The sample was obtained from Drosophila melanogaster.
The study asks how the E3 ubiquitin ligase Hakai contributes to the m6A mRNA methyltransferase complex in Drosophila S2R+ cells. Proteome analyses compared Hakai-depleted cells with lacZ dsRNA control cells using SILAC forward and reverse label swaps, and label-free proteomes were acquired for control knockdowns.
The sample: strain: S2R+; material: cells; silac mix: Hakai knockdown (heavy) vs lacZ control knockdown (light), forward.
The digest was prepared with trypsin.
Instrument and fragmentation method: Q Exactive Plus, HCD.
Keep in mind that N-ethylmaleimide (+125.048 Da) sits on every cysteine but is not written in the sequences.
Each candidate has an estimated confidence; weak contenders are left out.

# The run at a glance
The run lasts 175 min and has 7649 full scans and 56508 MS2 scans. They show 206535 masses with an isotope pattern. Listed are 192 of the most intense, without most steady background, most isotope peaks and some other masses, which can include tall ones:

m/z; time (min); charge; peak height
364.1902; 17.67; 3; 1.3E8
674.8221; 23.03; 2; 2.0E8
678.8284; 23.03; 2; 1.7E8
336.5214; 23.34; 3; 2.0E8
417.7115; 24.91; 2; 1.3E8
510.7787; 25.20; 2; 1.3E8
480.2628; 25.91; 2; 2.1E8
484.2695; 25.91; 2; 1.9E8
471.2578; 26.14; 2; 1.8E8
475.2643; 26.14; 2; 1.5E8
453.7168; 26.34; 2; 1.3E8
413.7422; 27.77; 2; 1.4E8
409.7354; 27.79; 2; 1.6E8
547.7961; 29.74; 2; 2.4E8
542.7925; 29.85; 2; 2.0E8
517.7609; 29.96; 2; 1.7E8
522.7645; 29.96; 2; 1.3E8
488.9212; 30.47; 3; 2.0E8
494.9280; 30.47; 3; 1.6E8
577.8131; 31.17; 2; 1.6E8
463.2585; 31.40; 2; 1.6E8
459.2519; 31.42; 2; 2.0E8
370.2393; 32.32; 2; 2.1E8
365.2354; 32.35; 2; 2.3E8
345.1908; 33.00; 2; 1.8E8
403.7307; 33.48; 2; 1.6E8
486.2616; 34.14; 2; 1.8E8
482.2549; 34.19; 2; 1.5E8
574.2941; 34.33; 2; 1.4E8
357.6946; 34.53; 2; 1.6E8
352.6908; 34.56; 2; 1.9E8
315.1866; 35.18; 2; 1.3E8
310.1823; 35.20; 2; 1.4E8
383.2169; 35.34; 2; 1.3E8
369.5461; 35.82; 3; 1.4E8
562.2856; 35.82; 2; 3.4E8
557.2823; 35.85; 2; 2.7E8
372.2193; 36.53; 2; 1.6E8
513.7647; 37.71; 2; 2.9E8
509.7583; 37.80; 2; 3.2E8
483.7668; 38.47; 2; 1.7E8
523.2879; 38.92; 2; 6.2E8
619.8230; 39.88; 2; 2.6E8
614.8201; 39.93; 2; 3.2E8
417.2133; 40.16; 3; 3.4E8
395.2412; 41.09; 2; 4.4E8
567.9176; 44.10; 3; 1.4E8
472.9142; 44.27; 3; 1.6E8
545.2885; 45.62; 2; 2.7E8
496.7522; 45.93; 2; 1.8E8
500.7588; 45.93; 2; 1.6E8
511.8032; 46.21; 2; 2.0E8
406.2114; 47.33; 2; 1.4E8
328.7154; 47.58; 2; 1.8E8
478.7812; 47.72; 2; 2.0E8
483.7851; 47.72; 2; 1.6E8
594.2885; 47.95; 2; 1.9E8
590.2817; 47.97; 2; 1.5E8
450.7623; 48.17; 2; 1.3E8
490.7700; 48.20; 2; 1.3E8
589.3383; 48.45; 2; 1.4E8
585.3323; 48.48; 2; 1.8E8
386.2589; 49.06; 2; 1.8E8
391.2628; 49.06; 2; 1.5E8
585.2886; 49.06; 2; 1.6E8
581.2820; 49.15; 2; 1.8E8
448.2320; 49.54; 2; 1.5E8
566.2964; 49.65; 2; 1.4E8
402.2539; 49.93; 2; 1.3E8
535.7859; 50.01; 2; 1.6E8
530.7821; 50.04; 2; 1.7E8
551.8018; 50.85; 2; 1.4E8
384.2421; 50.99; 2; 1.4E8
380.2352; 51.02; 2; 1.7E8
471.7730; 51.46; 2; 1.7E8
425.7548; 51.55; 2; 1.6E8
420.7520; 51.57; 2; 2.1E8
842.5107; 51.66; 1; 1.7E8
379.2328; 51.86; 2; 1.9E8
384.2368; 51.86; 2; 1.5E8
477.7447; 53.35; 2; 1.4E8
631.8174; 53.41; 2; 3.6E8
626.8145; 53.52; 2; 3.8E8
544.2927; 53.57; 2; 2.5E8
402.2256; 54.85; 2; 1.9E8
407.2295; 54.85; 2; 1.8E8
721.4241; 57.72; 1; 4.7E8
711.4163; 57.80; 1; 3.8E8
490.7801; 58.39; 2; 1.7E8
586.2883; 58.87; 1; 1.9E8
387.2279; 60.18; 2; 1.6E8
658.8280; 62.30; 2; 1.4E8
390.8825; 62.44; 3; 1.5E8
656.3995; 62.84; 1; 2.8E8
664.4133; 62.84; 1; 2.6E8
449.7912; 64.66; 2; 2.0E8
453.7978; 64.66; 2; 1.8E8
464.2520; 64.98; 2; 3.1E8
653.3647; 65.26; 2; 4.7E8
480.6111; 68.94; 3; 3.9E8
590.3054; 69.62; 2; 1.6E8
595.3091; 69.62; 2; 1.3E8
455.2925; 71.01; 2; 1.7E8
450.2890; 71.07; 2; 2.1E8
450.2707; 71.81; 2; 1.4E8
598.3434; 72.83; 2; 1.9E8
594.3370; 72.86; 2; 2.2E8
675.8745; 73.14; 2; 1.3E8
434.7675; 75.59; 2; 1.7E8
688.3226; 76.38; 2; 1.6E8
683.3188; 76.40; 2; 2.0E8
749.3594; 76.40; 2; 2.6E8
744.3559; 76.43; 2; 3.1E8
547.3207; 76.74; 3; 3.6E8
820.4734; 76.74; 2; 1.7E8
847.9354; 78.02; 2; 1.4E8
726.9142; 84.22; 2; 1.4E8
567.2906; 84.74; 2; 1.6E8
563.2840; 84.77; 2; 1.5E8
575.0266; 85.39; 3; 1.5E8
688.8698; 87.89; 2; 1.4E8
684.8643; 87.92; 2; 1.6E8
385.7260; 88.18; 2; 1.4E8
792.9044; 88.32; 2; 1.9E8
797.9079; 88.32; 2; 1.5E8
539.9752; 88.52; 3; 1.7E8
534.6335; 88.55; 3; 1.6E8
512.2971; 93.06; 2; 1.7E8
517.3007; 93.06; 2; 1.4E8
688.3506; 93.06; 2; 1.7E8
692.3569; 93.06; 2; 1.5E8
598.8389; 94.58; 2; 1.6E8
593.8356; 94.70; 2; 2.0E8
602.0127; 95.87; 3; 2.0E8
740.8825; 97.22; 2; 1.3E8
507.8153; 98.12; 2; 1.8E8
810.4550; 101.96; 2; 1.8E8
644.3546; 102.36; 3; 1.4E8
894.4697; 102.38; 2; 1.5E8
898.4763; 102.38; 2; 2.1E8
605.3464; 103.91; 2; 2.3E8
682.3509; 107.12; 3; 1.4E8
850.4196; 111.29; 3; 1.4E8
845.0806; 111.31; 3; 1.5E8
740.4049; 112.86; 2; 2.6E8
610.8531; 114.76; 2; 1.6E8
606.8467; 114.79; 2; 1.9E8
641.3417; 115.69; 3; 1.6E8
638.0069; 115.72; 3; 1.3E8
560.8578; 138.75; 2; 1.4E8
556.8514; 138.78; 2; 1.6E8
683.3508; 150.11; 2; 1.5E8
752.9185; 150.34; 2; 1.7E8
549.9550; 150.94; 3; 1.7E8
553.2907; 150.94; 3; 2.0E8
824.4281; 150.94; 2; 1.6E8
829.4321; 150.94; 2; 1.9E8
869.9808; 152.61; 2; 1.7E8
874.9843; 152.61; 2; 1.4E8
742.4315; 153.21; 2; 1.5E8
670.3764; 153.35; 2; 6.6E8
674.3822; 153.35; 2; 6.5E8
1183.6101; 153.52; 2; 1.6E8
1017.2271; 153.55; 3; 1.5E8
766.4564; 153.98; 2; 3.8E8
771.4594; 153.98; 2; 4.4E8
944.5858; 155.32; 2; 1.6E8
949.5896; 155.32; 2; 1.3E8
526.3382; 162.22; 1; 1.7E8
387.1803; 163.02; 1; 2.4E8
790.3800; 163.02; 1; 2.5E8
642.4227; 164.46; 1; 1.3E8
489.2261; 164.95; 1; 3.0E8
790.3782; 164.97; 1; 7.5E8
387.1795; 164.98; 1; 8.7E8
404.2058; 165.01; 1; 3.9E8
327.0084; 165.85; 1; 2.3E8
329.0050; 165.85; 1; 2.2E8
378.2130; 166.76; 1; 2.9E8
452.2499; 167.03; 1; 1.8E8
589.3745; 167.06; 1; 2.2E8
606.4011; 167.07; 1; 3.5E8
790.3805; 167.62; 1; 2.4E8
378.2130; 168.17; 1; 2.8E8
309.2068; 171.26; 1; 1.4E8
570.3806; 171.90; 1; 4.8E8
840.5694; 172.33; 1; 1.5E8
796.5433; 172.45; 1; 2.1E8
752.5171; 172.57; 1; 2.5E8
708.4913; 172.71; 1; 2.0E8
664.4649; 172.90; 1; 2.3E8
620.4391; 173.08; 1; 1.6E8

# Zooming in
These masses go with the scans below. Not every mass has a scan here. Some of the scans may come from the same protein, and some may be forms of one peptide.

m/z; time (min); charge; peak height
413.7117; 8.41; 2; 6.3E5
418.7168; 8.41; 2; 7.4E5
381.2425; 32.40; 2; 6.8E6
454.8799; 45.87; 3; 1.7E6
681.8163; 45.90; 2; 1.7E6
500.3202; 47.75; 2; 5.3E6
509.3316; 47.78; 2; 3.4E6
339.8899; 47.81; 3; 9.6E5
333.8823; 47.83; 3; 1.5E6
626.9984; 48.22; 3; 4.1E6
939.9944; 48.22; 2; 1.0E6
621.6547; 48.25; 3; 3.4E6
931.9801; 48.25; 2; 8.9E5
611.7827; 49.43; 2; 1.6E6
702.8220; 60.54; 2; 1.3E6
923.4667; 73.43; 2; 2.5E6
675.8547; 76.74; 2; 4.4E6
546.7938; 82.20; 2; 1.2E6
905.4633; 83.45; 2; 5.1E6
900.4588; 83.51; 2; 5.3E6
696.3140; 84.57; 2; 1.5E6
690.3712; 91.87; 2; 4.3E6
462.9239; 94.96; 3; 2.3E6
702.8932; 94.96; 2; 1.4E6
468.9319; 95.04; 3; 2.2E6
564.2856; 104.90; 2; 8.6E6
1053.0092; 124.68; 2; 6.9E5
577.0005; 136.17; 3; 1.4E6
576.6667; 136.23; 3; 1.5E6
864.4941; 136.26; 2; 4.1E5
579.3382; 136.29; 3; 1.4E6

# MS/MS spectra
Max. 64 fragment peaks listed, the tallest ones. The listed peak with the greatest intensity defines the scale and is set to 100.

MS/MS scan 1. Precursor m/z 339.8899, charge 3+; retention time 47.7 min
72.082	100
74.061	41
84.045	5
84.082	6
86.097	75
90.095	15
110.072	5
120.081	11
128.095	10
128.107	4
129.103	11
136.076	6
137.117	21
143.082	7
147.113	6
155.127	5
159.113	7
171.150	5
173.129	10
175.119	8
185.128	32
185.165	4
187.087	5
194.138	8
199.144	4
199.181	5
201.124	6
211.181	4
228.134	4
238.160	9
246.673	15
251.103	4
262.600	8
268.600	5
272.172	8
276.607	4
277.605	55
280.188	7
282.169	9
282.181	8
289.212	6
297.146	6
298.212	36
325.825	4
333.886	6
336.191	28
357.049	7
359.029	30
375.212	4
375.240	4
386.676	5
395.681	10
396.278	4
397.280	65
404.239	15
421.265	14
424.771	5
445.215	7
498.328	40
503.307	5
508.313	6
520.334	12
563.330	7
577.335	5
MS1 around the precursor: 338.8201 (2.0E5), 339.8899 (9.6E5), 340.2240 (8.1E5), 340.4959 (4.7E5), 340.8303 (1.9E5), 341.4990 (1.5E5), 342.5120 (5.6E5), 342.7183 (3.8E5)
Assignments:
ion	m/z
y1 +R(+10)	185.128
y2 +L	298.212
y3 +V	397.280
y3 2+	199.144
y4 +T	498.328
b2 +GK(+8)	194.138
b4 +LN	421.265
b5 +V	520.334
b3-H2O	289.212
b4-NH3	404.239
b5-NH3	503.307
precursor-H2O 3+	333.886
internal-VT-CO	173.129
internal-VT	201.124
internal-LN	228.134
imm. V	72.082
imm. T	74.061
imm. L/I	86.097
Match: GK(+8)LNVTVLR(+10)
Estimated probability: 99%
Source protein: Serine/threonine-protein kinase RIO2 (CG11859-RA, C4XVF4)

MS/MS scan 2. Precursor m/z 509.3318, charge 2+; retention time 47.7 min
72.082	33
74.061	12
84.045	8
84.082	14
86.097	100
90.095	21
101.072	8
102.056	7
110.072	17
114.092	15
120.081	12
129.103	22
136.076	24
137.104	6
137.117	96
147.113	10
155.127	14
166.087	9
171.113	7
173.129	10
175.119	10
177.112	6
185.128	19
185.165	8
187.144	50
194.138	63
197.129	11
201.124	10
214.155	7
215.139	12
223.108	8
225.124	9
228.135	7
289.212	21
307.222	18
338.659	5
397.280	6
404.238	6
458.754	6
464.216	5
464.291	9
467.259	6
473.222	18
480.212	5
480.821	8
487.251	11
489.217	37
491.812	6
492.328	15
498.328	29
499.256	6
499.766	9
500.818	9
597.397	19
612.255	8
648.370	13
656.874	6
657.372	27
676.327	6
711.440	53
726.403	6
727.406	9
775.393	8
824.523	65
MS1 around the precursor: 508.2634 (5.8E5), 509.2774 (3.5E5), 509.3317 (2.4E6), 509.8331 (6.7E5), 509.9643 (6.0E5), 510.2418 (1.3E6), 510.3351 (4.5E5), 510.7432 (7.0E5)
Same neutral mass as scan 1, at another charge and at about the same time. Recurring here: scan 1's b2, y1, y3 and y4.
Assignments:
ion	m/z
y1 +R(+10)	185.128
y3 +VL	397.280
y4 +T	498.328
y5 +V	597.397
y6 +N	711.440
y7 +L	824.523
y8 2+ +K(+8)	480.821
b2 +GK(+8)	194.138
b3 +L	307.222
b2-NH3	177.112
b3-H2O	289.212
b4-NH3	404.238
precursor-NH3 2+	500.818
internal-VT-CO	173.129
internal-VT	201.124
internal-LN	228.135
imm. V	72.082
imm. T	74.061
imm. L/I	86.097
Match: GK(+8)LNVTVLR(+10)
Estimated probability: 99%
Source protein: Serine/threonine-protein kinase RIO2 (CG11859-RA, C4XVF4)

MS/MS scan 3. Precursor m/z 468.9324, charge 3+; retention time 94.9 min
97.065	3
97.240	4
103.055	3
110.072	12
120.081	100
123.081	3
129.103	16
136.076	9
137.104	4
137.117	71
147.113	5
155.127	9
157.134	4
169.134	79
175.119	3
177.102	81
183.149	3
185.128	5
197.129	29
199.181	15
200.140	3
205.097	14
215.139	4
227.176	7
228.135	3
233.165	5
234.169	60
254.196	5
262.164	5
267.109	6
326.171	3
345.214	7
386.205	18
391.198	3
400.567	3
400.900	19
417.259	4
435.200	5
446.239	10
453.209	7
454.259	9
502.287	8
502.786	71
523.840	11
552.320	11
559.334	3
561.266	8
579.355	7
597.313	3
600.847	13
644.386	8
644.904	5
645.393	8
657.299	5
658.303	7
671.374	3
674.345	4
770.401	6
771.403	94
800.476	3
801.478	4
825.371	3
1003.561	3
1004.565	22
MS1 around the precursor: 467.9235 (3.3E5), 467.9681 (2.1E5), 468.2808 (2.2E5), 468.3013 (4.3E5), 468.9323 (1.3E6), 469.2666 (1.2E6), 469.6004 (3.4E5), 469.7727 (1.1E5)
Assignments:
ion	m/z
y1 +R(+10)	185.128
y3 +FN	446.239
y4 +D	561.266
y5 +I	674.345
y6 +P	771.403
y6 2+	386.205
y7 2+ +K(+8)	454.259
y8 +P	1004.565
y8 2+	502.786
y9 2+ +V	552.320
y10 2+ +P	600.847
y10 3+	400.900
b2 +GF	205.097
a2	177.102
internal-PV-CO	169.134
internal-PV	197.129
internal-PK(+8)	234.169
internal-PID	326.171
internal-PK(+8)PID	559.334
imm. F	120.081
Match: GFPVPK(+8)PIDFNR(+10)
Estimated probability: 99%
Source protein: Serine/threonine-protein kinase RIO2 (CG11859-RA, C4XVF4)

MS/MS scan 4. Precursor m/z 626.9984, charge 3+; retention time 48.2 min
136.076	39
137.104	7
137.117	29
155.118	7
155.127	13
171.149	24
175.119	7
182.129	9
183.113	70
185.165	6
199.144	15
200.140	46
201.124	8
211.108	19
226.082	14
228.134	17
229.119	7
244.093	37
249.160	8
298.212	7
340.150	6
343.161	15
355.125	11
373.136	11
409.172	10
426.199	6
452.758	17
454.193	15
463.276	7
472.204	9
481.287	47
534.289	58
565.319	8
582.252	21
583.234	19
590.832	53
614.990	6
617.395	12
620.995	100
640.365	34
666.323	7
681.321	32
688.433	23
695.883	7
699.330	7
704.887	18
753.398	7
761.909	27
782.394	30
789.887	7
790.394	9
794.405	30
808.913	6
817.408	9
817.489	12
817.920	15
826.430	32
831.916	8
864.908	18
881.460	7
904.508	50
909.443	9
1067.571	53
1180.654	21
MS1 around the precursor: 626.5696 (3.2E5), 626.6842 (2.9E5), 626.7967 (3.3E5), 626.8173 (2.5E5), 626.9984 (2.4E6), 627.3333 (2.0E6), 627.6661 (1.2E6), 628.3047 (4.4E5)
Assignments:
ion	m/z
y1 +K(+8)	155.127
y4 +PTQ	481.287
y5 +K(+8)	617.395
y6 +A	688.433
y8 +SE	904.508
y8 2+	452.758
y9 +Y	1067.571
y9 2+	534.289
y10 +I	1180.654
y10 2+	590.832
y11 2+ +V	640.365
y12 2+ +E	704.887
y13 2+ +N	761.909
y14 2+ +E	826.430
b2 +QV	228.134
b6	699.330
y1-H2O	137.117
y4-H2O	463.276
y12-H2O 2+	695.883
y13-NH3 2+	753.398
y14-NH3 2+	817.920
b2-NH3	211.108
b3-NH3	340.150
b4-NH3	454.193
b5-H2O	582.252
b5-NH3	583.234
b6-H2O	681.321
b7-H2O	794.405
b14-NH3 2+	790.394
a2	200.140
precursor-H2O 3+	620.995
internal-VE-CO	201.124
internal-EN-H2O	226.082
internal-VE	229.119
internal-EN	244.093
internal-VEN	343.161
internal-ENE-H2O	355.125
internal-ENE	373.136
internal-VENE	472.204
imm. Y	136.076
Match: QVENEVIYSEAK(+8)PTQK(+8)
Estimated probability: 99%
Source protein: Serine/threonine-protein kinase RIO2 (CG11859-RA, C4XVF4)

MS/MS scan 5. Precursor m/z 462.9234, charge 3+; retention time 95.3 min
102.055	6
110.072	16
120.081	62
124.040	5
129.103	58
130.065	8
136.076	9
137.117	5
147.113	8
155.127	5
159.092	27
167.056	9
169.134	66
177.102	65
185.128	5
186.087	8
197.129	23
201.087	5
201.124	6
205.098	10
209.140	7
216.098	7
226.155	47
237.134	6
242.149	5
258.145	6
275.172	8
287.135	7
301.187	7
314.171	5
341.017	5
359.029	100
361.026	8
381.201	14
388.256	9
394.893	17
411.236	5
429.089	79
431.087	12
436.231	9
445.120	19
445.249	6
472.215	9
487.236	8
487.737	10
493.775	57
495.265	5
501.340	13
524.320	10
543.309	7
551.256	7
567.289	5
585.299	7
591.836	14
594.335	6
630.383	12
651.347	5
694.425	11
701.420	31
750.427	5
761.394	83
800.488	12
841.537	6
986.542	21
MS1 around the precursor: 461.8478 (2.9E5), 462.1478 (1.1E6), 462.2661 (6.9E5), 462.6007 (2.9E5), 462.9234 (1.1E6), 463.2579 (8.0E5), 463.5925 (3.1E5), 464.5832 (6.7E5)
Compared with scan 3, this peptide measures about 18.03 Da lighter. The peaks in common include scan 3's b2. Moved by the same mass, divided by the ion's charge: that scan's y7 2+ to 445.249, y8 to 986.542, y8 2+ to 493.775, y9 2+ to 543.309, y10 2+ to 591.836.
Assignments:
ion	m/z
y3 +FNR	436.231
y4 +D	551.256
y6 +PI	761.394
y6 2+	381.201
y7 2+ +K	445.249
y8 +P	986.542
y8 2+	493.775
y9 2+ +V	543.309
y10 2+ +P	591.836
y10 3+	394.893
b2 +GF	205.098
a2	177.102
imm. F	120.081
Match: GFPVPKPIDFNR
Estimated probability: 99%
Source protein: Serine/threonine-protein kinase RIO2 (CG11859-RA, C4XVF4)

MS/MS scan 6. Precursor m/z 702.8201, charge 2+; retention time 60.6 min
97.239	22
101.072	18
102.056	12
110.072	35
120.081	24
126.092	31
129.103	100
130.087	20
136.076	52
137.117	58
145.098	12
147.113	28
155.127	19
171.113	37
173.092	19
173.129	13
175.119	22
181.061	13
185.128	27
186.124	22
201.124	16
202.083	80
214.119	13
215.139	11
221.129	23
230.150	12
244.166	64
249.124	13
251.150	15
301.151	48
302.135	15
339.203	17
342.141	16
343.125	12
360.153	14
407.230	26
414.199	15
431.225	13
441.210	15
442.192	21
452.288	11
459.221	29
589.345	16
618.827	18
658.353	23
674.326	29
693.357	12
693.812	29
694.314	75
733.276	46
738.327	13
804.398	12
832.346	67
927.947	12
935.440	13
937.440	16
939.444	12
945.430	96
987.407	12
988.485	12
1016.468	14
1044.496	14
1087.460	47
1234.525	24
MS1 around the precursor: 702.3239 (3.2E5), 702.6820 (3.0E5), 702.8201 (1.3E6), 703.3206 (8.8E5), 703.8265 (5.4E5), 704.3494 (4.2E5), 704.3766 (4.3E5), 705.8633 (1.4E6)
Assignments:
ion	m/z
y1 +K	147.113
y2 +P	244.166
y3 +Y	407.230
y6 +SED	738.327
y9 +GYE	1087.460
y10 +F	1234.525
b1 +(ac)-K	171.113
b7 2+	442.192
y1-H2O	129.103
y1-NH3	130.087
precursor-H2O 2+	693.812
precursor-NH3 2+	694.314
imm. E	102.056
imm. F	120.081
imm. Y	136.076
Match: (ac)-KFGYESEDYPK
Estimated probability: 75%
Other contenders: K(ac)FGYESEDYPK (confidence 15%)
The doubt is over which residue is modified.
Source protein: Serine/threonine-protein kinase RIO2 (CG11859-RA, C4XVF4)

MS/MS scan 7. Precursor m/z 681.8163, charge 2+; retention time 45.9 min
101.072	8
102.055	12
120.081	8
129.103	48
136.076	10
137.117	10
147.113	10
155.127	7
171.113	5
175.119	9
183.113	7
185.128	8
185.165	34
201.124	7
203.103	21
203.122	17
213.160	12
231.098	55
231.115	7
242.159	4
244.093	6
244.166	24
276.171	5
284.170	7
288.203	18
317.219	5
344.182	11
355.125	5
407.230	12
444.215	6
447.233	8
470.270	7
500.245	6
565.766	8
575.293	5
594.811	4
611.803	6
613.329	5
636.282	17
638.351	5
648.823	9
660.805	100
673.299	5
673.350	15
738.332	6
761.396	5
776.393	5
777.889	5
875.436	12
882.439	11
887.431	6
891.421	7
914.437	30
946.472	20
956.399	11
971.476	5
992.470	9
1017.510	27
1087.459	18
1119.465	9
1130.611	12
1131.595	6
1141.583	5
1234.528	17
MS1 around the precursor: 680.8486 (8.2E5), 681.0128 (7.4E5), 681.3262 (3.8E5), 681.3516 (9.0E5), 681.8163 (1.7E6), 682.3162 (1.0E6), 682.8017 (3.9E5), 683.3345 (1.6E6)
Assignments:
ion	m/z
y1 +K	147.113
y2 +P	244.166
y3 +Y	407.230
y6 +SED	738.332
y9 +GYE	1087.459
y10 +F	1234.528
b2 +KF	276.171
b8	956.399
b9 +Y	1119.465
y1-H2O	129.103
precursor-NH3 2+	673.299
imm. E	102.055
imm. F	120.081
imm. Y	136.076
Match: KFGYESEDYPK
Estimated probability: 99%
Source protein: Serine/threonine-protein kinase RIO2 (CG11859-RA, C4XVF4)

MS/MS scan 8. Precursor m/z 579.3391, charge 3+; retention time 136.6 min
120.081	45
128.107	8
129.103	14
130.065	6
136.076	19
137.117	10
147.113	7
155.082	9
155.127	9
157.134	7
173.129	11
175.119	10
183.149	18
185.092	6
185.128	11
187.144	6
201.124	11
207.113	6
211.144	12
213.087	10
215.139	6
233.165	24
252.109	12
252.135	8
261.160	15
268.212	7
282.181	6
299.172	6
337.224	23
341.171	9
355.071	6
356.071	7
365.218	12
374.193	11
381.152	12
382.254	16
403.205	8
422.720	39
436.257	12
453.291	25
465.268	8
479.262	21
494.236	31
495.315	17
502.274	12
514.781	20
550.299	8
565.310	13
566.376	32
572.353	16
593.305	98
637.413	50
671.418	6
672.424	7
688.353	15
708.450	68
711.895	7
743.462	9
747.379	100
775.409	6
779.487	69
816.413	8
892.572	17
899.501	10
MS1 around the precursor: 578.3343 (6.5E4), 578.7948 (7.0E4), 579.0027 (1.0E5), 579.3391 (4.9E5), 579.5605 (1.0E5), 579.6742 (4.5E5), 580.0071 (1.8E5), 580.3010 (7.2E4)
Assignments:
ion	m/z
y1 +K(+8)	155.127
y2 +L	268.212
y3 +N	382.254
y4 +A	453.291
y5 +I	566.376
y6 +A	637.413
y7 +A	708.450
y8 +A	779.487
y9 +L	892.572
y10 2+ +P	495.315
y12 2+ +PG	572.353
b2 +NH	252.109
b3 +E	381.152
b4 +L	494.236
b5 +V	593.305
b7 +PG	747.379
b7 2+	374.193
b8 2+ +P	422.720
b9 2+ +L	479.262
b10 2+ +A	514.781
b11 2+ +A	550.299
y1-H2O	137.117
a5	565.310
internal-PG	155.082
internal-LA-CO	157.134
internal-PL-CO	183.149
internal-LA	185.128
internal-PL	211.144
internal-PGP	252.135
internal-PLA	282.181
internal-IAN	299.172
internal-PGPL	365.218
internal-PGPLA	436.257
Match: NHELVPGPLAAAIANLK(+8)
Estimated probability: 99%
Source protein: Serine/threonine-protein kinase RIO2 (CG11859-RA, C4XVF4)

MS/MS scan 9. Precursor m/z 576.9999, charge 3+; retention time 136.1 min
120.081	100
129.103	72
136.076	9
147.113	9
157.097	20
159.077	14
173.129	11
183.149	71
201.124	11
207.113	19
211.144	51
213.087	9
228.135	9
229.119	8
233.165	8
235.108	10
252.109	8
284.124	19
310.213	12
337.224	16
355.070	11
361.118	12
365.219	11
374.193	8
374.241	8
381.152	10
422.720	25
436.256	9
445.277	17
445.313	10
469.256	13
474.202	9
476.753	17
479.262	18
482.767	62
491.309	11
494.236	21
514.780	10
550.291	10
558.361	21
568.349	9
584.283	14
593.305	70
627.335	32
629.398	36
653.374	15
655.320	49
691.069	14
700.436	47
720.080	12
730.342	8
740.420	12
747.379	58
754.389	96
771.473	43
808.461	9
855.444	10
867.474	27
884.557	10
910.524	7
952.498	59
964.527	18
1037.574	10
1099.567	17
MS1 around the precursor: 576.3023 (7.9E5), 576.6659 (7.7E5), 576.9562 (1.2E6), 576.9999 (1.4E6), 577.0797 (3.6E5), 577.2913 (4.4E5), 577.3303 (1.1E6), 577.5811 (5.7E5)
Assignments:
ion	m/z
y1 +K	147.113
y3 +NL	374.241
y4 +A	445.277
y5 +I	558.361
y6 +A	629.398
y7 +A	700.436
y8 +A	771.473
y9 +L	884.557
y10 2+ +P	491.309
y12 2+ +PG	568.349
b2 +NH	252.109
b3 +E	381.152
b4 +L	494.236
b5 +V	593.305
b7 +PG	747.379
b7 2+	374.193
b8 2+ +P	422.720
b9 2+ +L	479.262
b10 2+ +A	514.780
y1-H2O	129.103
internal-LVP	310.213
internal-PGPL	365.219
internal-PGPLA	436.256
Match: NHELVPGPLAAAIANLK with an M+1 precursor
Estimated probability: 99%
Source protein: Serine/threonine-protein kinase RIO2 (CG11859-RA, C4XVF4)

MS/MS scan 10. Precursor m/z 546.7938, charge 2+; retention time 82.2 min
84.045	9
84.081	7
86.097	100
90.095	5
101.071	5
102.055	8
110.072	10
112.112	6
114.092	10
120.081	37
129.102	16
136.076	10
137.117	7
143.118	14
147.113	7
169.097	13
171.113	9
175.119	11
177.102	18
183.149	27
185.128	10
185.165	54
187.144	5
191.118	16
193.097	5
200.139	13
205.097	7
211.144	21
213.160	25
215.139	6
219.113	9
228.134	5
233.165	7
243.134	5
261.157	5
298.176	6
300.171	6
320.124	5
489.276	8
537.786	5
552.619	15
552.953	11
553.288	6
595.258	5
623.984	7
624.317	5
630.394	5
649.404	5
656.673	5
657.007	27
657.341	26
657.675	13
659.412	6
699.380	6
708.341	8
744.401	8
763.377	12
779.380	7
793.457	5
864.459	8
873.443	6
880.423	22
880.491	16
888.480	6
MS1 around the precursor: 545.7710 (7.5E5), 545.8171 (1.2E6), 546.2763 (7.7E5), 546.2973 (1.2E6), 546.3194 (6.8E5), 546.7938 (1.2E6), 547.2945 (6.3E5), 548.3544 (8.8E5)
Assignments:
ion	m/z
y1 +K	147.113
y5	595.258
y6 +I	708.341
y7 +A	779.380
y8 +T	880.423
b2 +VL	213.160
y1-H2O	129.102
a2	185.165
precursor-H2O 2+	537.786
imm. E-H2O	84.045
imm. K-NH3	84.081
imm. L/I	86.097
imm. E	102.055
Match: VLTAIEMGMK
Estimated probability: 99%
Source protein: Serine/threonine-protein kinase RIO2 (CG11859-RA, C4XVF4)

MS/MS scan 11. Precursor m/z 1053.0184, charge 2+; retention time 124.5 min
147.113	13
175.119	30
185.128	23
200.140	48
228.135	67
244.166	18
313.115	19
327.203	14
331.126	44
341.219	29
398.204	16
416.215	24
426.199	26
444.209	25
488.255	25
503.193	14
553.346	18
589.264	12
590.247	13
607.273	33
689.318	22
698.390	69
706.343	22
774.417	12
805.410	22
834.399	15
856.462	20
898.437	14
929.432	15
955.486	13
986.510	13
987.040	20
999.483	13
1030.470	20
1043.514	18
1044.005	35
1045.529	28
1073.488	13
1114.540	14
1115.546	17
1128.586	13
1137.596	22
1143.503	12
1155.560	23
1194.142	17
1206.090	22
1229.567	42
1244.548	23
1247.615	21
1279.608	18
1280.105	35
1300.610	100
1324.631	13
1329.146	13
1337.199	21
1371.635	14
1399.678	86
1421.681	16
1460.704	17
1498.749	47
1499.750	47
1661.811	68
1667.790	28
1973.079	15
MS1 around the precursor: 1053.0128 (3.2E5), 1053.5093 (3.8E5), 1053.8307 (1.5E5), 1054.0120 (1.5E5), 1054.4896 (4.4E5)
Assignments:
ion	m/z
y1 +K	147.113
y3 +CL	488.255
y5 +PI	698.390
y7 +GT	856.462
y9 +EE	1114.540
y10 +D	1229.567
y11 +A	1300.610
y12 +V	1399.678
y13 +V	1498.749
y14 +Y	1661.811
b3 +ESN	331.126
b4 +I	444.209
b5 +Y	607.273
b6 +V	706.343
b7 +V	805.410
b3-H2O	313.115
b4-H2O	426.199
b5-H2O	589.264
b5-NH3	590.247
b6-NH3	689.318
a4	416.215
precursor-H2O 2+	1044.005
internal-NI-CO	200.140
internal-NI	228.135
y9 iso1	1115.546
y13 iso1	1499.750
Match: ESNIYVVADEEGTPICLK
Estimated probability: 90%
Source protein: Serine/threonine-protein kinase RIO2 (CG11859-RA, C4XVF4)

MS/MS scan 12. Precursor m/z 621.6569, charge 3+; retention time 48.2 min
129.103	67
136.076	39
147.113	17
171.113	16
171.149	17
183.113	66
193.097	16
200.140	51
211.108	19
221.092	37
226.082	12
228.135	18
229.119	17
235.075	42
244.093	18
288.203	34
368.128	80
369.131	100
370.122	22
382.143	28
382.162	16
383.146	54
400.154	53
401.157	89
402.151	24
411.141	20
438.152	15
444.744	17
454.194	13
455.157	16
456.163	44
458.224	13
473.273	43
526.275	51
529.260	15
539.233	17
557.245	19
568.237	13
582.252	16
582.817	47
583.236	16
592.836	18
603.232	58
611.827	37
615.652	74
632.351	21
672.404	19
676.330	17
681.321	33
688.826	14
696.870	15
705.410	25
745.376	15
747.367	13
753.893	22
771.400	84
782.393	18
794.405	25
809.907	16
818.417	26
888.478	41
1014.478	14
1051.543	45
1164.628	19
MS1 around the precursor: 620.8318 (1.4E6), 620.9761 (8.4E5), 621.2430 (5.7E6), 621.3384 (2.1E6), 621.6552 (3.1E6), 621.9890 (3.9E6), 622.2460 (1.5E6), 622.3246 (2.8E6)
Relative to scan 4, this peptide measures about 16.02 Da lighter. Recurring here: scan 4's b2. Shifted by that mass, divided by the ion's charge: that scan's y6 to 672.404, y8 to 888.478, y8 2+ to 444.744, y9 to 1051.543, y9 2+ to 526.275.
Assignments:
ion	m/z
y1 +K	147.113
y4 +PTQ	473.273
y6 +AK	672.404
y8 +SE	888.478
y8 2+	444.744
y9 +Y	1051.543
y9 2+	526.275
y10 +I	1164.628
y10 2+	582.817
y11 2+ +V	632.351
y12 2+ +E	696.870
y13 2+ +N	753.893
y14 2+ +E	818.417
b2 +QV	228.135
y1-H2O	129.103
y13-NH3 2+	745.376
y14-NH3 2+	809.907
b2-NH3	211.108
b4-NH3	454.194
b5-H2O	582.252
b5-NH3	583.236
b6-H2O	681.321
b7-H2O	794.405
a2	200.140
precursor-H2O 3+	615.652
imm. Y	136.076
Match: QVENEVIYSEAKPTQK
Estimated probability: 99%
Source protein: Serine/threonine-protein kinase RIO2 (CG11859-RA, C4XVF4)

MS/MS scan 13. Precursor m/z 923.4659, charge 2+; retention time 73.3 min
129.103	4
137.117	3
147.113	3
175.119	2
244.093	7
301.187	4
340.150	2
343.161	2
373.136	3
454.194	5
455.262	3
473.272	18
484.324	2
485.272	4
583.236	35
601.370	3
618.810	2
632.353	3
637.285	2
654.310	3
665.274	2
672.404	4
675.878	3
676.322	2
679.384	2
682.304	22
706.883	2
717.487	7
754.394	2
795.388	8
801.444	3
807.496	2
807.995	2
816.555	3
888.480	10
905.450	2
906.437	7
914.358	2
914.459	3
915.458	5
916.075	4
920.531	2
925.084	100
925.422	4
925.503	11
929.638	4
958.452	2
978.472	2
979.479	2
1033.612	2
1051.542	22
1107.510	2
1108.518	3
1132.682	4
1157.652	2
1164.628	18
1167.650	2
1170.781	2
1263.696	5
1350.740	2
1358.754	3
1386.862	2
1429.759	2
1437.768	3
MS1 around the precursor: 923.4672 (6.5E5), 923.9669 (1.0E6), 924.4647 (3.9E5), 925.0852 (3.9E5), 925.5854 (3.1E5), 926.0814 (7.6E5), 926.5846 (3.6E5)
Compared with scan 12, this peptide measures about 17.03 Da lighter. The peaks in common include that scan's y1, y4, y6, y8, y9, y10 and y11 2+.
Assignments:
ion	m/z
y1 +K	147.113
y4 +PTQ	473.272
y5 +K	601.370
y6 +A	672.404
y7 +E	801.444
y8 +S	888.480
y9 +Y	1051.542
y10 +I	1164.628
y11 +V	1263.696
y11 2+	632.353
b3 +(pyro)-QVE	340.150
b4 +N	454.194
b5 +E	583.236
b6 +V	682.304
b7 +I	795.388
b8 +Y	958.452
y1-H2O	129.103
y4-H2O	455.262
b6-NH3	665.274
a6	654.310
precursor-H2O 2+	914.459
internal-EN	244.093
internal-VEN	343.161
internal-ENE	373.136
Match: (pyro)-QVENEVIYSEAKPTQK
Estimated probability: 99%
Source protein: Serine/threonine-protein kinase RIO2 (CG11859-RA, C4XVF4)

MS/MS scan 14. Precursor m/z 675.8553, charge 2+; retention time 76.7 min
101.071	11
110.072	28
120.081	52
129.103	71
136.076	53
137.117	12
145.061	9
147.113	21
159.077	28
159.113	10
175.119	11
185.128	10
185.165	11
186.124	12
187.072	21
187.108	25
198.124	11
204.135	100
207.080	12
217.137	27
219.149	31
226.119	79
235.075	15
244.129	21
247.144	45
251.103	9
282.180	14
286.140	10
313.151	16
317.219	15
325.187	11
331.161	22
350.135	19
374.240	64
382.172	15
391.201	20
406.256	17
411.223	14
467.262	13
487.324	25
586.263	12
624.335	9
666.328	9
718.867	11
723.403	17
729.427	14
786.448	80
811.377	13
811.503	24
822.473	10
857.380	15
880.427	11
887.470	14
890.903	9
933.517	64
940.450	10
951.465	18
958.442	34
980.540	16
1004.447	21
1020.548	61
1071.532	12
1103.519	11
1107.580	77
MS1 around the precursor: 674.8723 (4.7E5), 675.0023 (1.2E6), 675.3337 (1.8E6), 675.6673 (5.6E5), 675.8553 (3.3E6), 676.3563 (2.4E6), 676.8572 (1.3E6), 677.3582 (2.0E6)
Assignments:
ion	m/z
y1 +K	147.113
y2 +G	204.135
y3 +I	317.219
y4 +G	374.240
y5 +I	487.324
y7 +NQ	729.427
y8 +G	786.448
y9 +F	933.517
y9 2+	467.262
y10 +S	1020.548
y11 +S	1107.580
b2 +GS	145.061
b3 +V	244.129
b4 +S	331.161
y1-H2O	129.103
y2-H2O	186.124
y2-NH3	187.108
b3-H2O	226.119
b4-H2O	313.151
imm. Q	101.071
imm. F	120.081
Match: GSVSSFGNQIGIGK
Estimated probability: 99%
Source protein: Serine/threonine-protein kinase RIO2 (CG11859-RA, C4XVF4)

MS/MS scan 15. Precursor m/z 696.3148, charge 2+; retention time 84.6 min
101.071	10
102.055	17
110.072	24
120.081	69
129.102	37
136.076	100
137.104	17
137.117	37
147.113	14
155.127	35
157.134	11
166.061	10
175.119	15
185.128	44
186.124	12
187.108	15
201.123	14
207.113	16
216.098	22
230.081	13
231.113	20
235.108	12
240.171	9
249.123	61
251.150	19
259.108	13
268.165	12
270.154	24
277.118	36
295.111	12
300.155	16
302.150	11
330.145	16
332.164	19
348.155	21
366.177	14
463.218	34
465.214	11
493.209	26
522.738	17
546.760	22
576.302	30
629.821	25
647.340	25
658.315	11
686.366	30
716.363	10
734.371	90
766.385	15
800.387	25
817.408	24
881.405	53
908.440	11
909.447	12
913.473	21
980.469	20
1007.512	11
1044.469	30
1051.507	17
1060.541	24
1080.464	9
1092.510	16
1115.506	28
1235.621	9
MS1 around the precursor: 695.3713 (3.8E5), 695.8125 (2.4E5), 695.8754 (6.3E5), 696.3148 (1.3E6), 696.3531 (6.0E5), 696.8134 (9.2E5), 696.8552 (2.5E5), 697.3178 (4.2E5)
Assignments:
ion	m/z
y1 +R(+10)	185.128
y2 +D	300.155
y3 +Y	463.218
y4 +L	576.302
y5 +A	647.340
y6 +S	734.371
y7 +M(ox)	881.405
y8 +Y	1044.469
y8 2+	522.738
y9 +A	1115.506
b2 +EF	277.118
b3 +A	348.155
y6-H2O	716.363
y7-CH4SO	817.408
y8-CH4SO	980.469
y9-CH4SO	1051.507
b2-H2O	259.108
b3-H2O	330.145
b4-H2O	493.209
a1	102.055
a2	249.123
internal-AY-CO	207.113
internal-AY	235.108
imm. F	120.081
imm. Y	136.076
Match: EFAYM(ox)SALYDR(+10)
Estimated probability: 99%
Source protein: Serine/threonine-protein kinase RIO2 (CG11859-RA, C4XVF4)

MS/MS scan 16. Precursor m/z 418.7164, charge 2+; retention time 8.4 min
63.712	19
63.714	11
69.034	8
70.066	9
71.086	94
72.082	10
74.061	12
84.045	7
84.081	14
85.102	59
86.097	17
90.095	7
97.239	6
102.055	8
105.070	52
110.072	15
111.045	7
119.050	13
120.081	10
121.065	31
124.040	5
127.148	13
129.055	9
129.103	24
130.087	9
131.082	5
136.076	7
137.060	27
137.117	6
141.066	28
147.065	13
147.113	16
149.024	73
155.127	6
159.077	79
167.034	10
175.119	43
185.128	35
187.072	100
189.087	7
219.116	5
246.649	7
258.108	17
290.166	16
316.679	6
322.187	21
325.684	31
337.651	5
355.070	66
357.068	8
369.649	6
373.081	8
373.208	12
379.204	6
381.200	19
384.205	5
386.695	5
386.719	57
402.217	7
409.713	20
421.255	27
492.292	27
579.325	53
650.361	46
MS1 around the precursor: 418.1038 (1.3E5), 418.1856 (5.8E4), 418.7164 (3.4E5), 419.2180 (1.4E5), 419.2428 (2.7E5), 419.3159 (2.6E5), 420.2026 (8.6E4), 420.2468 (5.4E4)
Assignments:
ion	m/z
y1 +R(+10)	185.128
y2 +H	322.187
y3 +V	421.255
y4 +A	492.292
y4 2+	246.649
y5 +S	579.325
y5 2+	290.166
y6 +A	650.361
y6 2+	325.684
b2 +GE	187.072
b3 +A	258.108
y6-H2O 2+	316.679
y7-H2O 2+	381.200
a2	159.077
precursor-H2O 2+	409.713
imm. V	72.082
imm. E-H2O	84.045
imm. E	102.055
imm. H	110.072
Match: GEASAVHR(+10)
Estimated probability: 99%
Source protein: Serine/threonine-protein kinase RIO2 (CG11859-RA, C4XVF4)

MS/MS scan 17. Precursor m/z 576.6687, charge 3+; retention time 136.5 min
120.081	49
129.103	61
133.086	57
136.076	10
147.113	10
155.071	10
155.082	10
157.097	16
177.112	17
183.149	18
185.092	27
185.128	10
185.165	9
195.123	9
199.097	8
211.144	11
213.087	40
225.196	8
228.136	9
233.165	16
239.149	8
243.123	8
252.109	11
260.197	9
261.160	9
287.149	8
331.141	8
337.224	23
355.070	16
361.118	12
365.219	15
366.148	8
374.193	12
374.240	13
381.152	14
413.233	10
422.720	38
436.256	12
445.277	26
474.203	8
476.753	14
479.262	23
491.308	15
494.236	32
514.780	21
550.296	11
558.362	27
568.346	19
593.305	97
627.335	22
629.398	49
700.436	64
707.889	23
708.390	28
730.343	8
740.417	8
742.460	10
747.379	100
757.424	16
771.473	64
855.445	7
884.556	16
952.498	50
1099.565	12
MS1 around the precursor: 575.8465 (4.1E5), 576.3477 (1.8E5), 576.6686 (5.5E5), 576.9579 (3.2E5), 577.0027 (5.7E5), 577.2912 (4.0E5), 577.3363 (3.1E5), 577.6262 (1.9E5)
Compared with scan 8, this peptide measures about 8.01 Da lighter. Shared peaks include that scan's b4, b5, b7, b7 2+, b8 2+, b9 2+, b10 2+ and b11 2+. Moved by the same mass: that scan's y1 to 147.113, y2 to 260.197, y3 to 374.240, y4 to 445.277, y5 to 558.362.
Assignments:
ion	m/z
y1 +K	147.113
y2 +L	260.197
y3 +N	374.240
y4 +A	445.277
y5 +I	558.362
y6 +A	629.398
y7 +A	700.436
y8 +A	771.473
y9 +L	884.556
y10 2+ +P	491.308
y12 2+ +PG	568.346
b2 +NH	252.109
b3 +E	381.152
b4 +L	494.236
b5 +V	593.305
b7 +PG	747.379
b7 2+	374.193
b8 2+ +P	422.720
b9 2+ +L	479.262
b10 2+ +A	514.780
b11 2+ +A	550.296
y1-H2O	129.103
internal-PG	155.082
internal-PL-CO	183.149
internal-LA	185.128
internal-PL	211.144
internal-NL	228.136
internal-PGPL	365.219
internal-PGPLA	436.256
Match: NHELVPGPLAAAIANLK
Estimated probability: 99%
Source protein: Serine/threonine-protein kinase RIO2 (CG11859-RA, C4XVF4)

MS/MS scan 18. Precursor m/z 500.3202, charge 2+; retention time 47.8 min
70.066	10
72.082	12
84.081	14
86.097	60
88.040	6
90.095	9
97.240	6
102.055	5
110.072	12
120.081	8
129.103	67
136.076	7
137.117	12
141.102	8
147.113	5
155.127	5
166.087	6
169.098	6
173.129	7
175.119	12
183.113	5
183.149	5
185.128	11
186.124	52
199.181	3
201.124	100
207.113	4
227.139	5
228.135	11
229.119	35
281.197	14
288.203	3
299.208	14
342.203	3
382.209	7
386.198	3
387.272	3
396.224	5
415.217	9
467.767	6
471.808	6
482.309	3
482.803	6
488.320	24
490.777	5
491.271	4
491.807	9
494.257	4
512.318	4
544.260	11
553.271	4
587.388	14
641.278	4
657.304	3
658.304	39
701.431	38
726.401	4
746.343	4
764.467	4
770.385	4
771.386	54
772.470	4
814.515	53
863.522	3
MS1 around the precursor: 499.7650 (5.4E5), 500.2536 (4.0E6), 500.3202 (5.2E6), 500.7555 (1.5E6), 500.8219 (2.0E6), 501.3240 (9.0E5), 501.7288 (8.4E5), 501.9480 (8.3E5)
Assignments:
ion	m/z
y1 +R	175.119
y2 +L	288.203
y3 +V	387.272
y4 +T	488.320
y5 +V	587.388
y6 +N	701.431
y7 +L	814.515
y8 2+ +K	471.808
b2 +GK	186.124
b3 +L	299.208
b5 +NV	512.318
b2-NH3	169.098
b3-H2O	281.197
b4-NH3	396.224
precursor-NH3 2+	491.807
imm. V	72.082
imm. K-NH3	84.081
imm. L/I	86.097
Match: GKLNVTVLR
Estimated probability: 99%
Source protein: Serine/threonine-protein kinase RIO2 (CG11859-RA, C4XVF4)

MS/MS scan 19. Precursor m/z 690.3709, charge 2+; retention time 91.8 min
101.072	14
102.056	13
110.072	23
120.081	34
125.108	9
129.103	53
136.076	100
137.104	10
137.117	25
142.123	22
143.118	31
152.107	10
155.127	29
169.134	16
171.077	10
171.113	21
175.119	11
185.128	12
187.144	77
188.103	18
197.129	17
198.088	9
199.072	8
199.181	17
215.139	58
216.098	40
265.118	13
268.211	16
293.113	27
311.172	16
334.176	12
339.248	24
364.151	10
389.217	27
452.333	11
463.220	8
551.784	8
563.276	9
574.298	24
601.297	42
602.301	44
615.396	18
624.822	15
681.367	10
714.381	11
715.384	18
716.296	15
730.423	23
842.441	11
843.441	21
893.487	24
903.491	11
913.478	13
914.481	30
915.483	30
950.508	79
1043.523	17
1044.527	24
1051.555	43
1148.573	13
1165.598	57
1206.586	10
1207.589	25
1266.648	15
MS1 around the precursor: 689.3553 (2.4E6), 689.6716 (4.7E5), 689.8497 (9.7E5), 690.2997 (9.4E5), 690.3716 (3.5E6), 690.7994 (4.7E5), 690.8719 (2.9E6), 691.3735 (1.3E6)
Assignments:
ion	m/z
y1 +K(+8)	155.127
y2 +L	268.211
y3 +A	339.248
y4 +L	452.333
y5 +Y	615.396
y6 +D	730.423
y7 +Y	893.487
y8 +G	950.508
y9 +T	1051.555
y10 +N	1165.598
y11 +T	1266.648
b2 +LT	215.139
y1-H2O	137.117
y10-NH3	1148.573
y10-H2O 2+	574.298
y11-H2O 2+	624.822
b2-H2O	197.129
b3-H2O	311.172
a2	187.144
precursor-H2O 2+	681.367
internal-LA	185.128
internal-TN-CO	188.103
internal-TN-H2O	198.088
internal-TN	216.098
internal-DYLA	463.220
imm. Y	136.076
Match: LTNTGYDYLALK(+8)
Estimated probability: 99%
Source protein: Serine/threonine-protein kinase RIO2 (CG11859-RA, C4XVF4)

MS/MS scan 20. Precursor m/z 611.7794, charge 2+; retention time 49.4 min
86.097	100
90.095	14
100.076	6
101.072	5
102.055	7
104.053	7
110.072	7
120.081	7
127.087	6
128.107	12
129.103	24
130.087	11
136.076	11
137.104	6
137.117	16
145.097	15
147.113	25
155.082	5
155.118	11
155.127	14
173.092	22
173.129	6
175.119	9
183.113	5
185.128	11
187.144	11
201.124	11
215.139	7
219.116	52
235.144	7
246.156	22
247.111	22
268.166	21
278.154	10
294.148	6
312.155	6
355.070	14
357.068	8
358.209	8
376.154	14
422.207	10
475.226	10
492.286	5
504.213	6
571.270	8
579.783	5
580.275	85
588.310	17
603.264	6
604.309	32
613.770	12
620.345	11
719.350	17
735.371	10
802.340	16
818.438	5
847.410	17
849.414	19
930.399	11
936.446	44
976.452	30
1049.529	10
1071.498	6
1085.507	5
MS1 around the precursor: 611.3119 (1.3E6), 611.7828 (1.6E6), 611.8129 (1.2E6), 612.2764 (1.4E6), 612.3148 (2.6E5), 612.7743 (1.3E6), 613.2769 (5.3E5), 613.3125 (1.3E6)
Assignments:
ion	m/z
y1 +R	175.119
y2 +A	246.156
y4 +ND	475.226
y5 +L	588.310
y6 +M	719.350
y7 +Q	847.410
y8 +E	976.452
b2 +M(ox)V	247.111
b3 +E	376.154
b4 +Q	504.213
b2-CH4SO	183.113
b3-CH4SO	312.155
a2	219.116
precursor-CH4SO 2+	579.783
precursor-NH3 2+	603.264
imm. L/I	86.097
imm. Q	101.072
imm. E	102.055
imm. M	104.053
Match: M(ox)VEQMLNDAR
Estimated probability: 90%
Source protein: Serine/threonine-protein kinase RIO2 (CG11859-RA, C4XVF4)
Apparently also in the isolation window: ATISNDGATIMK/2 at m/z 611.31, with y1 147.113, b2 173.092, y2 278.154, y4 492.286, y6 620.345, y7 735.371, y8 849.414, y9 936.446, y10 1049.529

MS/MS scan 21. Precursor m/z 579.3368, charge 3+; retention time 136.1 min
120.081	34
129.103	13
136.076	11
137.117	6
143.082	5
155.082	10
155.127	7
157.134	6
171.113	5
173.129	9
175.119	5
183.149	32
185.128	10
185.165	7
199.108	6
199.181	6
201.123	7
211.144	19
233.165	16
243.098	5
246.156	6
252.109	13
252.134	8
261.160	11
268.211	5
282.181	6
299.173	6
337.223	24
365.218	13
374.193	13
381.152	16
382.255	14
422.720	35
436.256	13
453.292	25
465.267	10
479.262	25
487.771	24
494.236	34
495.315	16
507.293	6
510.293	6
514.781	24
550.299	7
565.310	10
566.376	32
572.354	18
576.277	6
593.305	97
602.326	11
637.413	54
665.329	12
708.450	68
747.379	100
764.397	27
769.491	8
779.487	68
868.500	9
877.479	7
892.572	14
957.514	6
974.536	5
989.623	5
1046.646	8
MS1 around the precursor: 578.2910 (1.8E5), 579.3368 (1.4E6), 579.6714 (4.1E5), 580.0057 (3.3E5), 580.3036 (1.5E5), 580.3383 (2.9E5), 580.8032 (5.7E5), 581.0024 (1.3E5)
Same precursor as scan 8 and at about the same time. Recurring here: scan 8's y4, y5, y6, y7, y8, y9, y10 2+ and y12 2+.
Assignments:
ion	m/z
y1 +K(+8)	155.127
y2 +L	268.211
y3 +N	382.255
y4 +A	453.292
y5 +I	566.376
y6 +A	637.413
y7 +A	708.450
y8 +A	779.487
y9 +L	892.572
y10 +P	989.623
y10 2+	495.315
y11 +G	1046.646
y12 2+ +P	572.354
b2 +NH	252.109
b3 +E	381.152
b4 +L	494.236
b5 +V	593.305
b7 +PG	747.379
b7 2+	374.193
b8 2+ +P	422.720
b9 +L	957.514
b9 2+	479.262
b10 2+ +A	514.781
b11 2+ +A	550.299
y1-H2O	137.117
b5-NH3	576.277
a5	565.310
precursor 2+	868.500
internal-AA	143.082
internal-PG	155.082
internal-LA-CO	157.134
internal-PL-CO	183.149
internal-LA	185.128
internal-PL	211.144
internal-PGP	252.134
internal-PLA	282.181
internal-IAN	299.173
internal-PGPL	365.218
internal-PGPLA	436.256
internal-PGPLAA	507.293
Match: NHELVPGPLAAAIANLK(+8)
Estimated probability: 99%
Source protein: Serine/threonine-protein kinase RIO2 (CG11859-RA, C4XVF4)

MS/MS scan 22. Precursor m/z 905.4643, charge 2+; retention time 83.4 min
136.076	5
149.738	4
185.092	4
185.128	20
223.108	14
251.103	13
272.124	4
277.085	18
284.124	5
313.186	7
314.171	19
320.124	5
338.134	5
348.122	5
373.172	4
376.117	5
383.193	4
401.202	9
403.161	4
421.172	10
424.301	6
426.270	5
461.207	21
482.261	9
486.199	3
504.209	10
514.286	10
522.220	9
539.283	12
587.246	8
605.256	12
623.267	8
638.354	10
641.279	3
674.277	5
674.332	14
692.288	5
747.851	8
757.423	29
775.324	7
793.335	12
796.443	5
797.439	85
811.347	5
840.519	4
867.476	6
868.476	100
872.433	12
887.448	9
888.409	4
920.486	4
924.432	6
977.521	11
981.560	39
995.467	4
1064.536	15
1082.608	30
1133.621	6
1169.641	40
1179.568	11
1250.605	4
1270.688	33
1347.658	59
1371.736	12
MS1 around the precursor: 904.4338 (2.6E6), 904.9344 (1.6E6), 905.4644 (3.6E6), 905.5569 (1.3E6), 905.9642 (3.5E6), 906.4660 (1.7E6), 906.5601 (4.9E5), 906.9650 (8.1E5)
Assignments:
ion	m/z
y1 +R(+10)	185.128
y3 +TD	401.202
y4 +I	514.286
y7 +PSV	797.439
y8 +A	868.476
y9 +I	981.560
y10 +T	1082.608
y11 +S	1169.641
y12 +T	1270.688
y13 +T	1371.736
b2 +SY	251.103
b3 +S	338.134
b6 +TTT	641.279
y3-H2O	383.193
b3-H2O	320.124
b4-H2O	421.172
b5-H2O	522.220
b6-H2O	623.267
b8-H2O	811.347
b9-H2O	924.432
b10-H2O	995.467
a2	223.108
internal-PS	185.092
imm. Y	136.076
Match: SYSTTTSTIAPSVITDR(+10)
Estimated probability: 99%
Source protein: Serine/threonine-protein kinase RIO2 (CG11859-RA, C4XVF4)

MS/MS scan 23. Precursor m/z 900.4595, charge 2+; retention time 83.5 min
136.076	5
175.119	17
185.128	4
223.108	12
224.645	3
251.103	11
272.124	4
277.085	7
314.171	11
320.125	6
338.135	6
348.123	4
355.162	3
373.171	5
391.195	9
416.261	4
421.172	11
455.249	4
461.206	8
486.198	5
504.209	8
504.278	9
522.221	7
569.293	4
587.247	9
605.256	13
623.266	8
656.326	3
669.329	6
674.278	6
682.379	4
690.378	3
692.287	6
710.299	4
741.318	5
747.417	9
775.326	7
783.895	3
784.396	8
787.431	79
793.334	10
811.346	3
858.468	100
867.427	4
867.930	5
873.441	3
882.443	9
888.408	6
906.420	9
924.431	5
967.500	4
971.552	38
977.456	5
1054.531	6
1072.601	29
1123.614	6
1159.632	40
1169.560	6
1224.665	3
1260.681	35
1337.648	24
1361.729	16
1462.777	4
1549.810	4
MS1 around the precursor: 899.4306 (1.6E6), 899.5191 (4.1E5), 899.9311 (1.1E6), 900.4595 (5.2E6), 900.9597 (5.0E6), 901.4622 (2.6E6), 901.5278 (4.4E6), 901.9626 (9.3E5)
Against scan 22, the neutral mass is about 10.01 Da lighter. Shared peaks include scan 22's b2 and b3. Shifted by that mass: scan 22's y1 to 175.119, y3 to 391.195, y4 to 504.278, y7 to 787.431, y8 to 858.468.
Assignments:
ion	m/z
y1 +R	175.119
y3 +TD	391.195
y4 +I	504.278
y6 +SV	690.378
y7 +P	787.431
y8 +A	858.468
y9 +I	971.552
y10 +T	1072.601
y11 +S	1159.632
y12 +T	1260.681
y13 +T	1361.729
y14 +T	1462.777
y15 +S	1549.810
b2 +SY	251.103
b3 +S	338.135
b3-H2O	320.125
b4-H2O	421.172
b5-H2O	522.221
b6-H2O	623.266
b7-H2O	710.299
b8-H2O	811.346
b9-H2O	924.431
a2	223.108
imm. Y	136.076
Match: SYSTTTSTIAPSVITDR
Estimated probability: 99%
Source protein: Serine/threonine-protein kinase RIO2 (CG11859-RA, C4XVF4)
Apparently also in the isolation window: LAEM(ox)PADSGYPAYLGAR/2 at m/z 899.43, with b2 185.128, b3 314.171, y4 416.261, b4 461.206, y7 747.417, y9 967.500, y10 1054.531, y11 1169.560, y13 1337.648

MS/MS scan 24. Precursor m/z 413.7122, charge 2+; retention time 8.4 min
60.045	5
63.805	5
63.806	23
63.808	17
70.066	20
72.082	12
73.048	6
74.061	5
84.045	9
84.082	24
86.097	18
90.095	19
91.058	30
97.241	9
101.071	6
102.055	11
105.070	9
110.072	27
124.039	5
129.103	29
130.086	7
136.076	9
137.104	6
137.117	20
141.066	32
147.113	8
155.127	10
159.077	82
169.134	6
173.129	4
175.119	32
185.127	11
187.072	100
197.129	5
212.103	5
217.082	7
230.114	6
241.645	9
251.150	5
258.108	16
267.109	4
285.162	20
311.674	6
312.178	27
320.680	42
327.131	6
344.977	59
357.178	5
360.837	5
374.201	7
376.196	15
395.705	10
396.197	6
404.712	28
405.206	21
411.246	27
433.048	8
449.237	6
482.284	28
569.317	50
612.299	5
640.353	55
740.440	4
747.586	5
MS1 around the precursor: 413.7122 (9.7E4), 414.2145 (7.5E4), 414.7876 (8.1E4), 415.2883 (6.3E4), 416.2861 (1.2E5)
Against scan 16, the neutral mass is about 10.01 Da lighter. The peaks in common include scan 16's b2 and b3. Shifted by that mass, divided by the ion's charge: scan 16's y1 to 175.119, y2 to 312.178, y3 to 411.246, y4 to 482.284, y4 2+ to 241.645.
Assignments:
ion	m/z
y1 +R	175.119
y2 +H	312.178
y3 +V	411.246
y4 +A	482.284
y4 2+	241.645
y5 +S	569.317
y5 2+	285.162
y6 +A	640.353
y6 2+	320.680
b2 +GE	187.072
b3 +A	258.108
y6-H2O 2+	311.674
y7-H2O 2+	376.196
b4-H2O	327.131
a2	159.077
a3	230.114
imm. S	60.045
imm. V	72.082
imm. E-H2O	84.045
imm. E	102.055
imm. H	110.072
Match: GEASAVHR
Estimated probability: 99%
Source protein: Serine/threonine-protein kinase RIO2 (CG11859-RA, C4XVF4)

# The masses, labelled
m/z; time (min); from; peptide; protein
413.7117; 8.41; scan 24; GEASAVHR; Serine/threonine-protein kinase RIO2 (C4XVF4)
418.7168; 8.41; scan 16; GEASAVHR(+10); Serine/threonine-protein kinase RIO2 (C4XVF4)
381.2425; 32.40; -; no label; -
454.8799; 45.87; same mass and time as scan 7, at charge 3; KFGYESEDYPK; Serine/threonine-protein kinase RIO2 (C4XVF4)
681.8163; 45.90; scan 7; KFGYESEDYPK; Serine/threonine-protein kinase RIO2 (C4XVF4)
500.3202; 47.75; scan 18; GKLNVTVLR; Serine/threonine-protein kinase RIO2 (C4XVF4)
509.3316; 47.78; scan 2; GK(+8)LNVTVLR(+10); Serine/threonine-protein kinase RIO2 (C4XVF4)
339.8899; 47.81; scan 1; GK(+8)LNVTVLR(+10); Serine/threonine-protein kinase RIO2 (C4XVF4)
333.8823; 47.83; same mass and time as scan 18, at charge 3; GKLNVTVLR; Serine/threonine-protein kinase RIO2 (C4XVF4)
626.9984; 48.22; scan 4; QVENEVIYSEAK(+8)PTQK(+8); Serine/threonine-protein kinase RIO2 (C4XVF4)
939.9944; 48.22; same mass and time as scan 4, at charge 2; QVENEVIYSEAK(+8)PTQK(+8); Serine/threonine-protein kinase RIO2 (C4XVF4)
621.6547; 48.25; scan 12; QVENEVIYSEAKPTQK; Serine/threonine-protein kinase RIO2 (C4XVF4)
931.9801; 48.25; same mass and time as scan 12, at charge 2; QVENEVIYSEAKPTQK; Serine/threonine-protein kinase RIO2 (C4XVF4)
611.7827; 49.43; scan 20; M(ox)VEQMLNDAR; Serine/threonine-protein kinase RIO2 (C4XVF4)
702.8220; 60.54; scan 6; (ac)-KFGYESEDYPK (site uncertain); Serine/threonine-protein kinase RIO2 (C4XVF4)
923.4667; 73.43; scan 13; (pyro)-QVENEVIYSEAKPTQK; Serine/threonine-protein kinase RIO2 (C4XVF4)
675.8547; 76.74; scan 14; GSVSSFGNQIGIGK; Serine/threonine-protein kinase RIO2 (C4XVF4)
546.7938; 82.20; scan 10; VLTAIEMGMK; Serine/threonine-protein kinase RIO2 (C4XVF4)
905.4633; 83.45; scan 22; SYSTTTSTIAPSVITDR(+10); Serine/threonine-protein kinase RIO2 (C4XVF4)
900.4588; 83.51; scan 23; SYSTTTSTIAPSVITDR; Serine/threonine-protein kinase RIO2 (C4XVF4)
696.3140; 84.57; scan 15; EFAYM(ox)SALYDR(+10); Serine/threonine-protein kinase RIO2 (C4XVF4)
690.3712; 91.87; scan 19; LTNTGYDYLALK(+8); Serine/threonine-protein kinase RIO2 (C4XVF4)
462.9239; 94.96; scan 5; GFPVPKPIDFNR; Serine/threonine-protein kinase RIO2 (C4XVF4)
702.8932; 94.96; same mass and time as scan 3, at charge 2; GFPVPK(+8)PIDFNR(+10); Serine/threonine-protein kinase RIO2 (C4XVF4)
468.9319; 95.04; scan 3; GFPVPK(+8)PIDFNR(+10); Serine/threonine-protein kinase RIO2 (C4XVF4)
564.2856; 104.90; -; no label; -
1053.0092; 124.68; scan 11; ESNIYVVADEEGTPICLK; Serine/threonine-protein kinase RIO2 (C4XVF4)
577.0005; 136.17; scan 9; NHELVPGPLAAAIANLK with an M+1 precursor; Serine/threonine-protein kinase RIO2 (C4XVF4)
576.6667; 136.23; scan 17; NHELVPGPLAAAIANLK; Serine/threonine-protein kinase RIO2 (C4XVF4)
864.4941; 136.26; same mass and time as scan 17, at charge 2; NHELVPGPLAAAIANLK; Serine/threonine-protein kinase RIO2 (C4XVF4)
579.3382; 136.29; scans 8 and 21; NHELVPGPLAAAIANLK(+8); Serine/threonine-protein kinase RIO2 (C4XVF4)

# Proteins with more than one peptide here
- Scans 1, 2, 3, 4, 5, 6, 7, 8, 9, 10, 11, 12, 13, 14, 15, 16, 17, 18, 19, 20, 21, 22, 23 and 24: 13 peptides of Serine/threonine-protein kinase RIO2 (CG11859-RA, C4XVF4). These scans cover residues 23-31, 40-66, 96-107, 113-144, 182-204, 297-307, 378-393, 485-494, 498-514 and 535-542 of its 559 residues.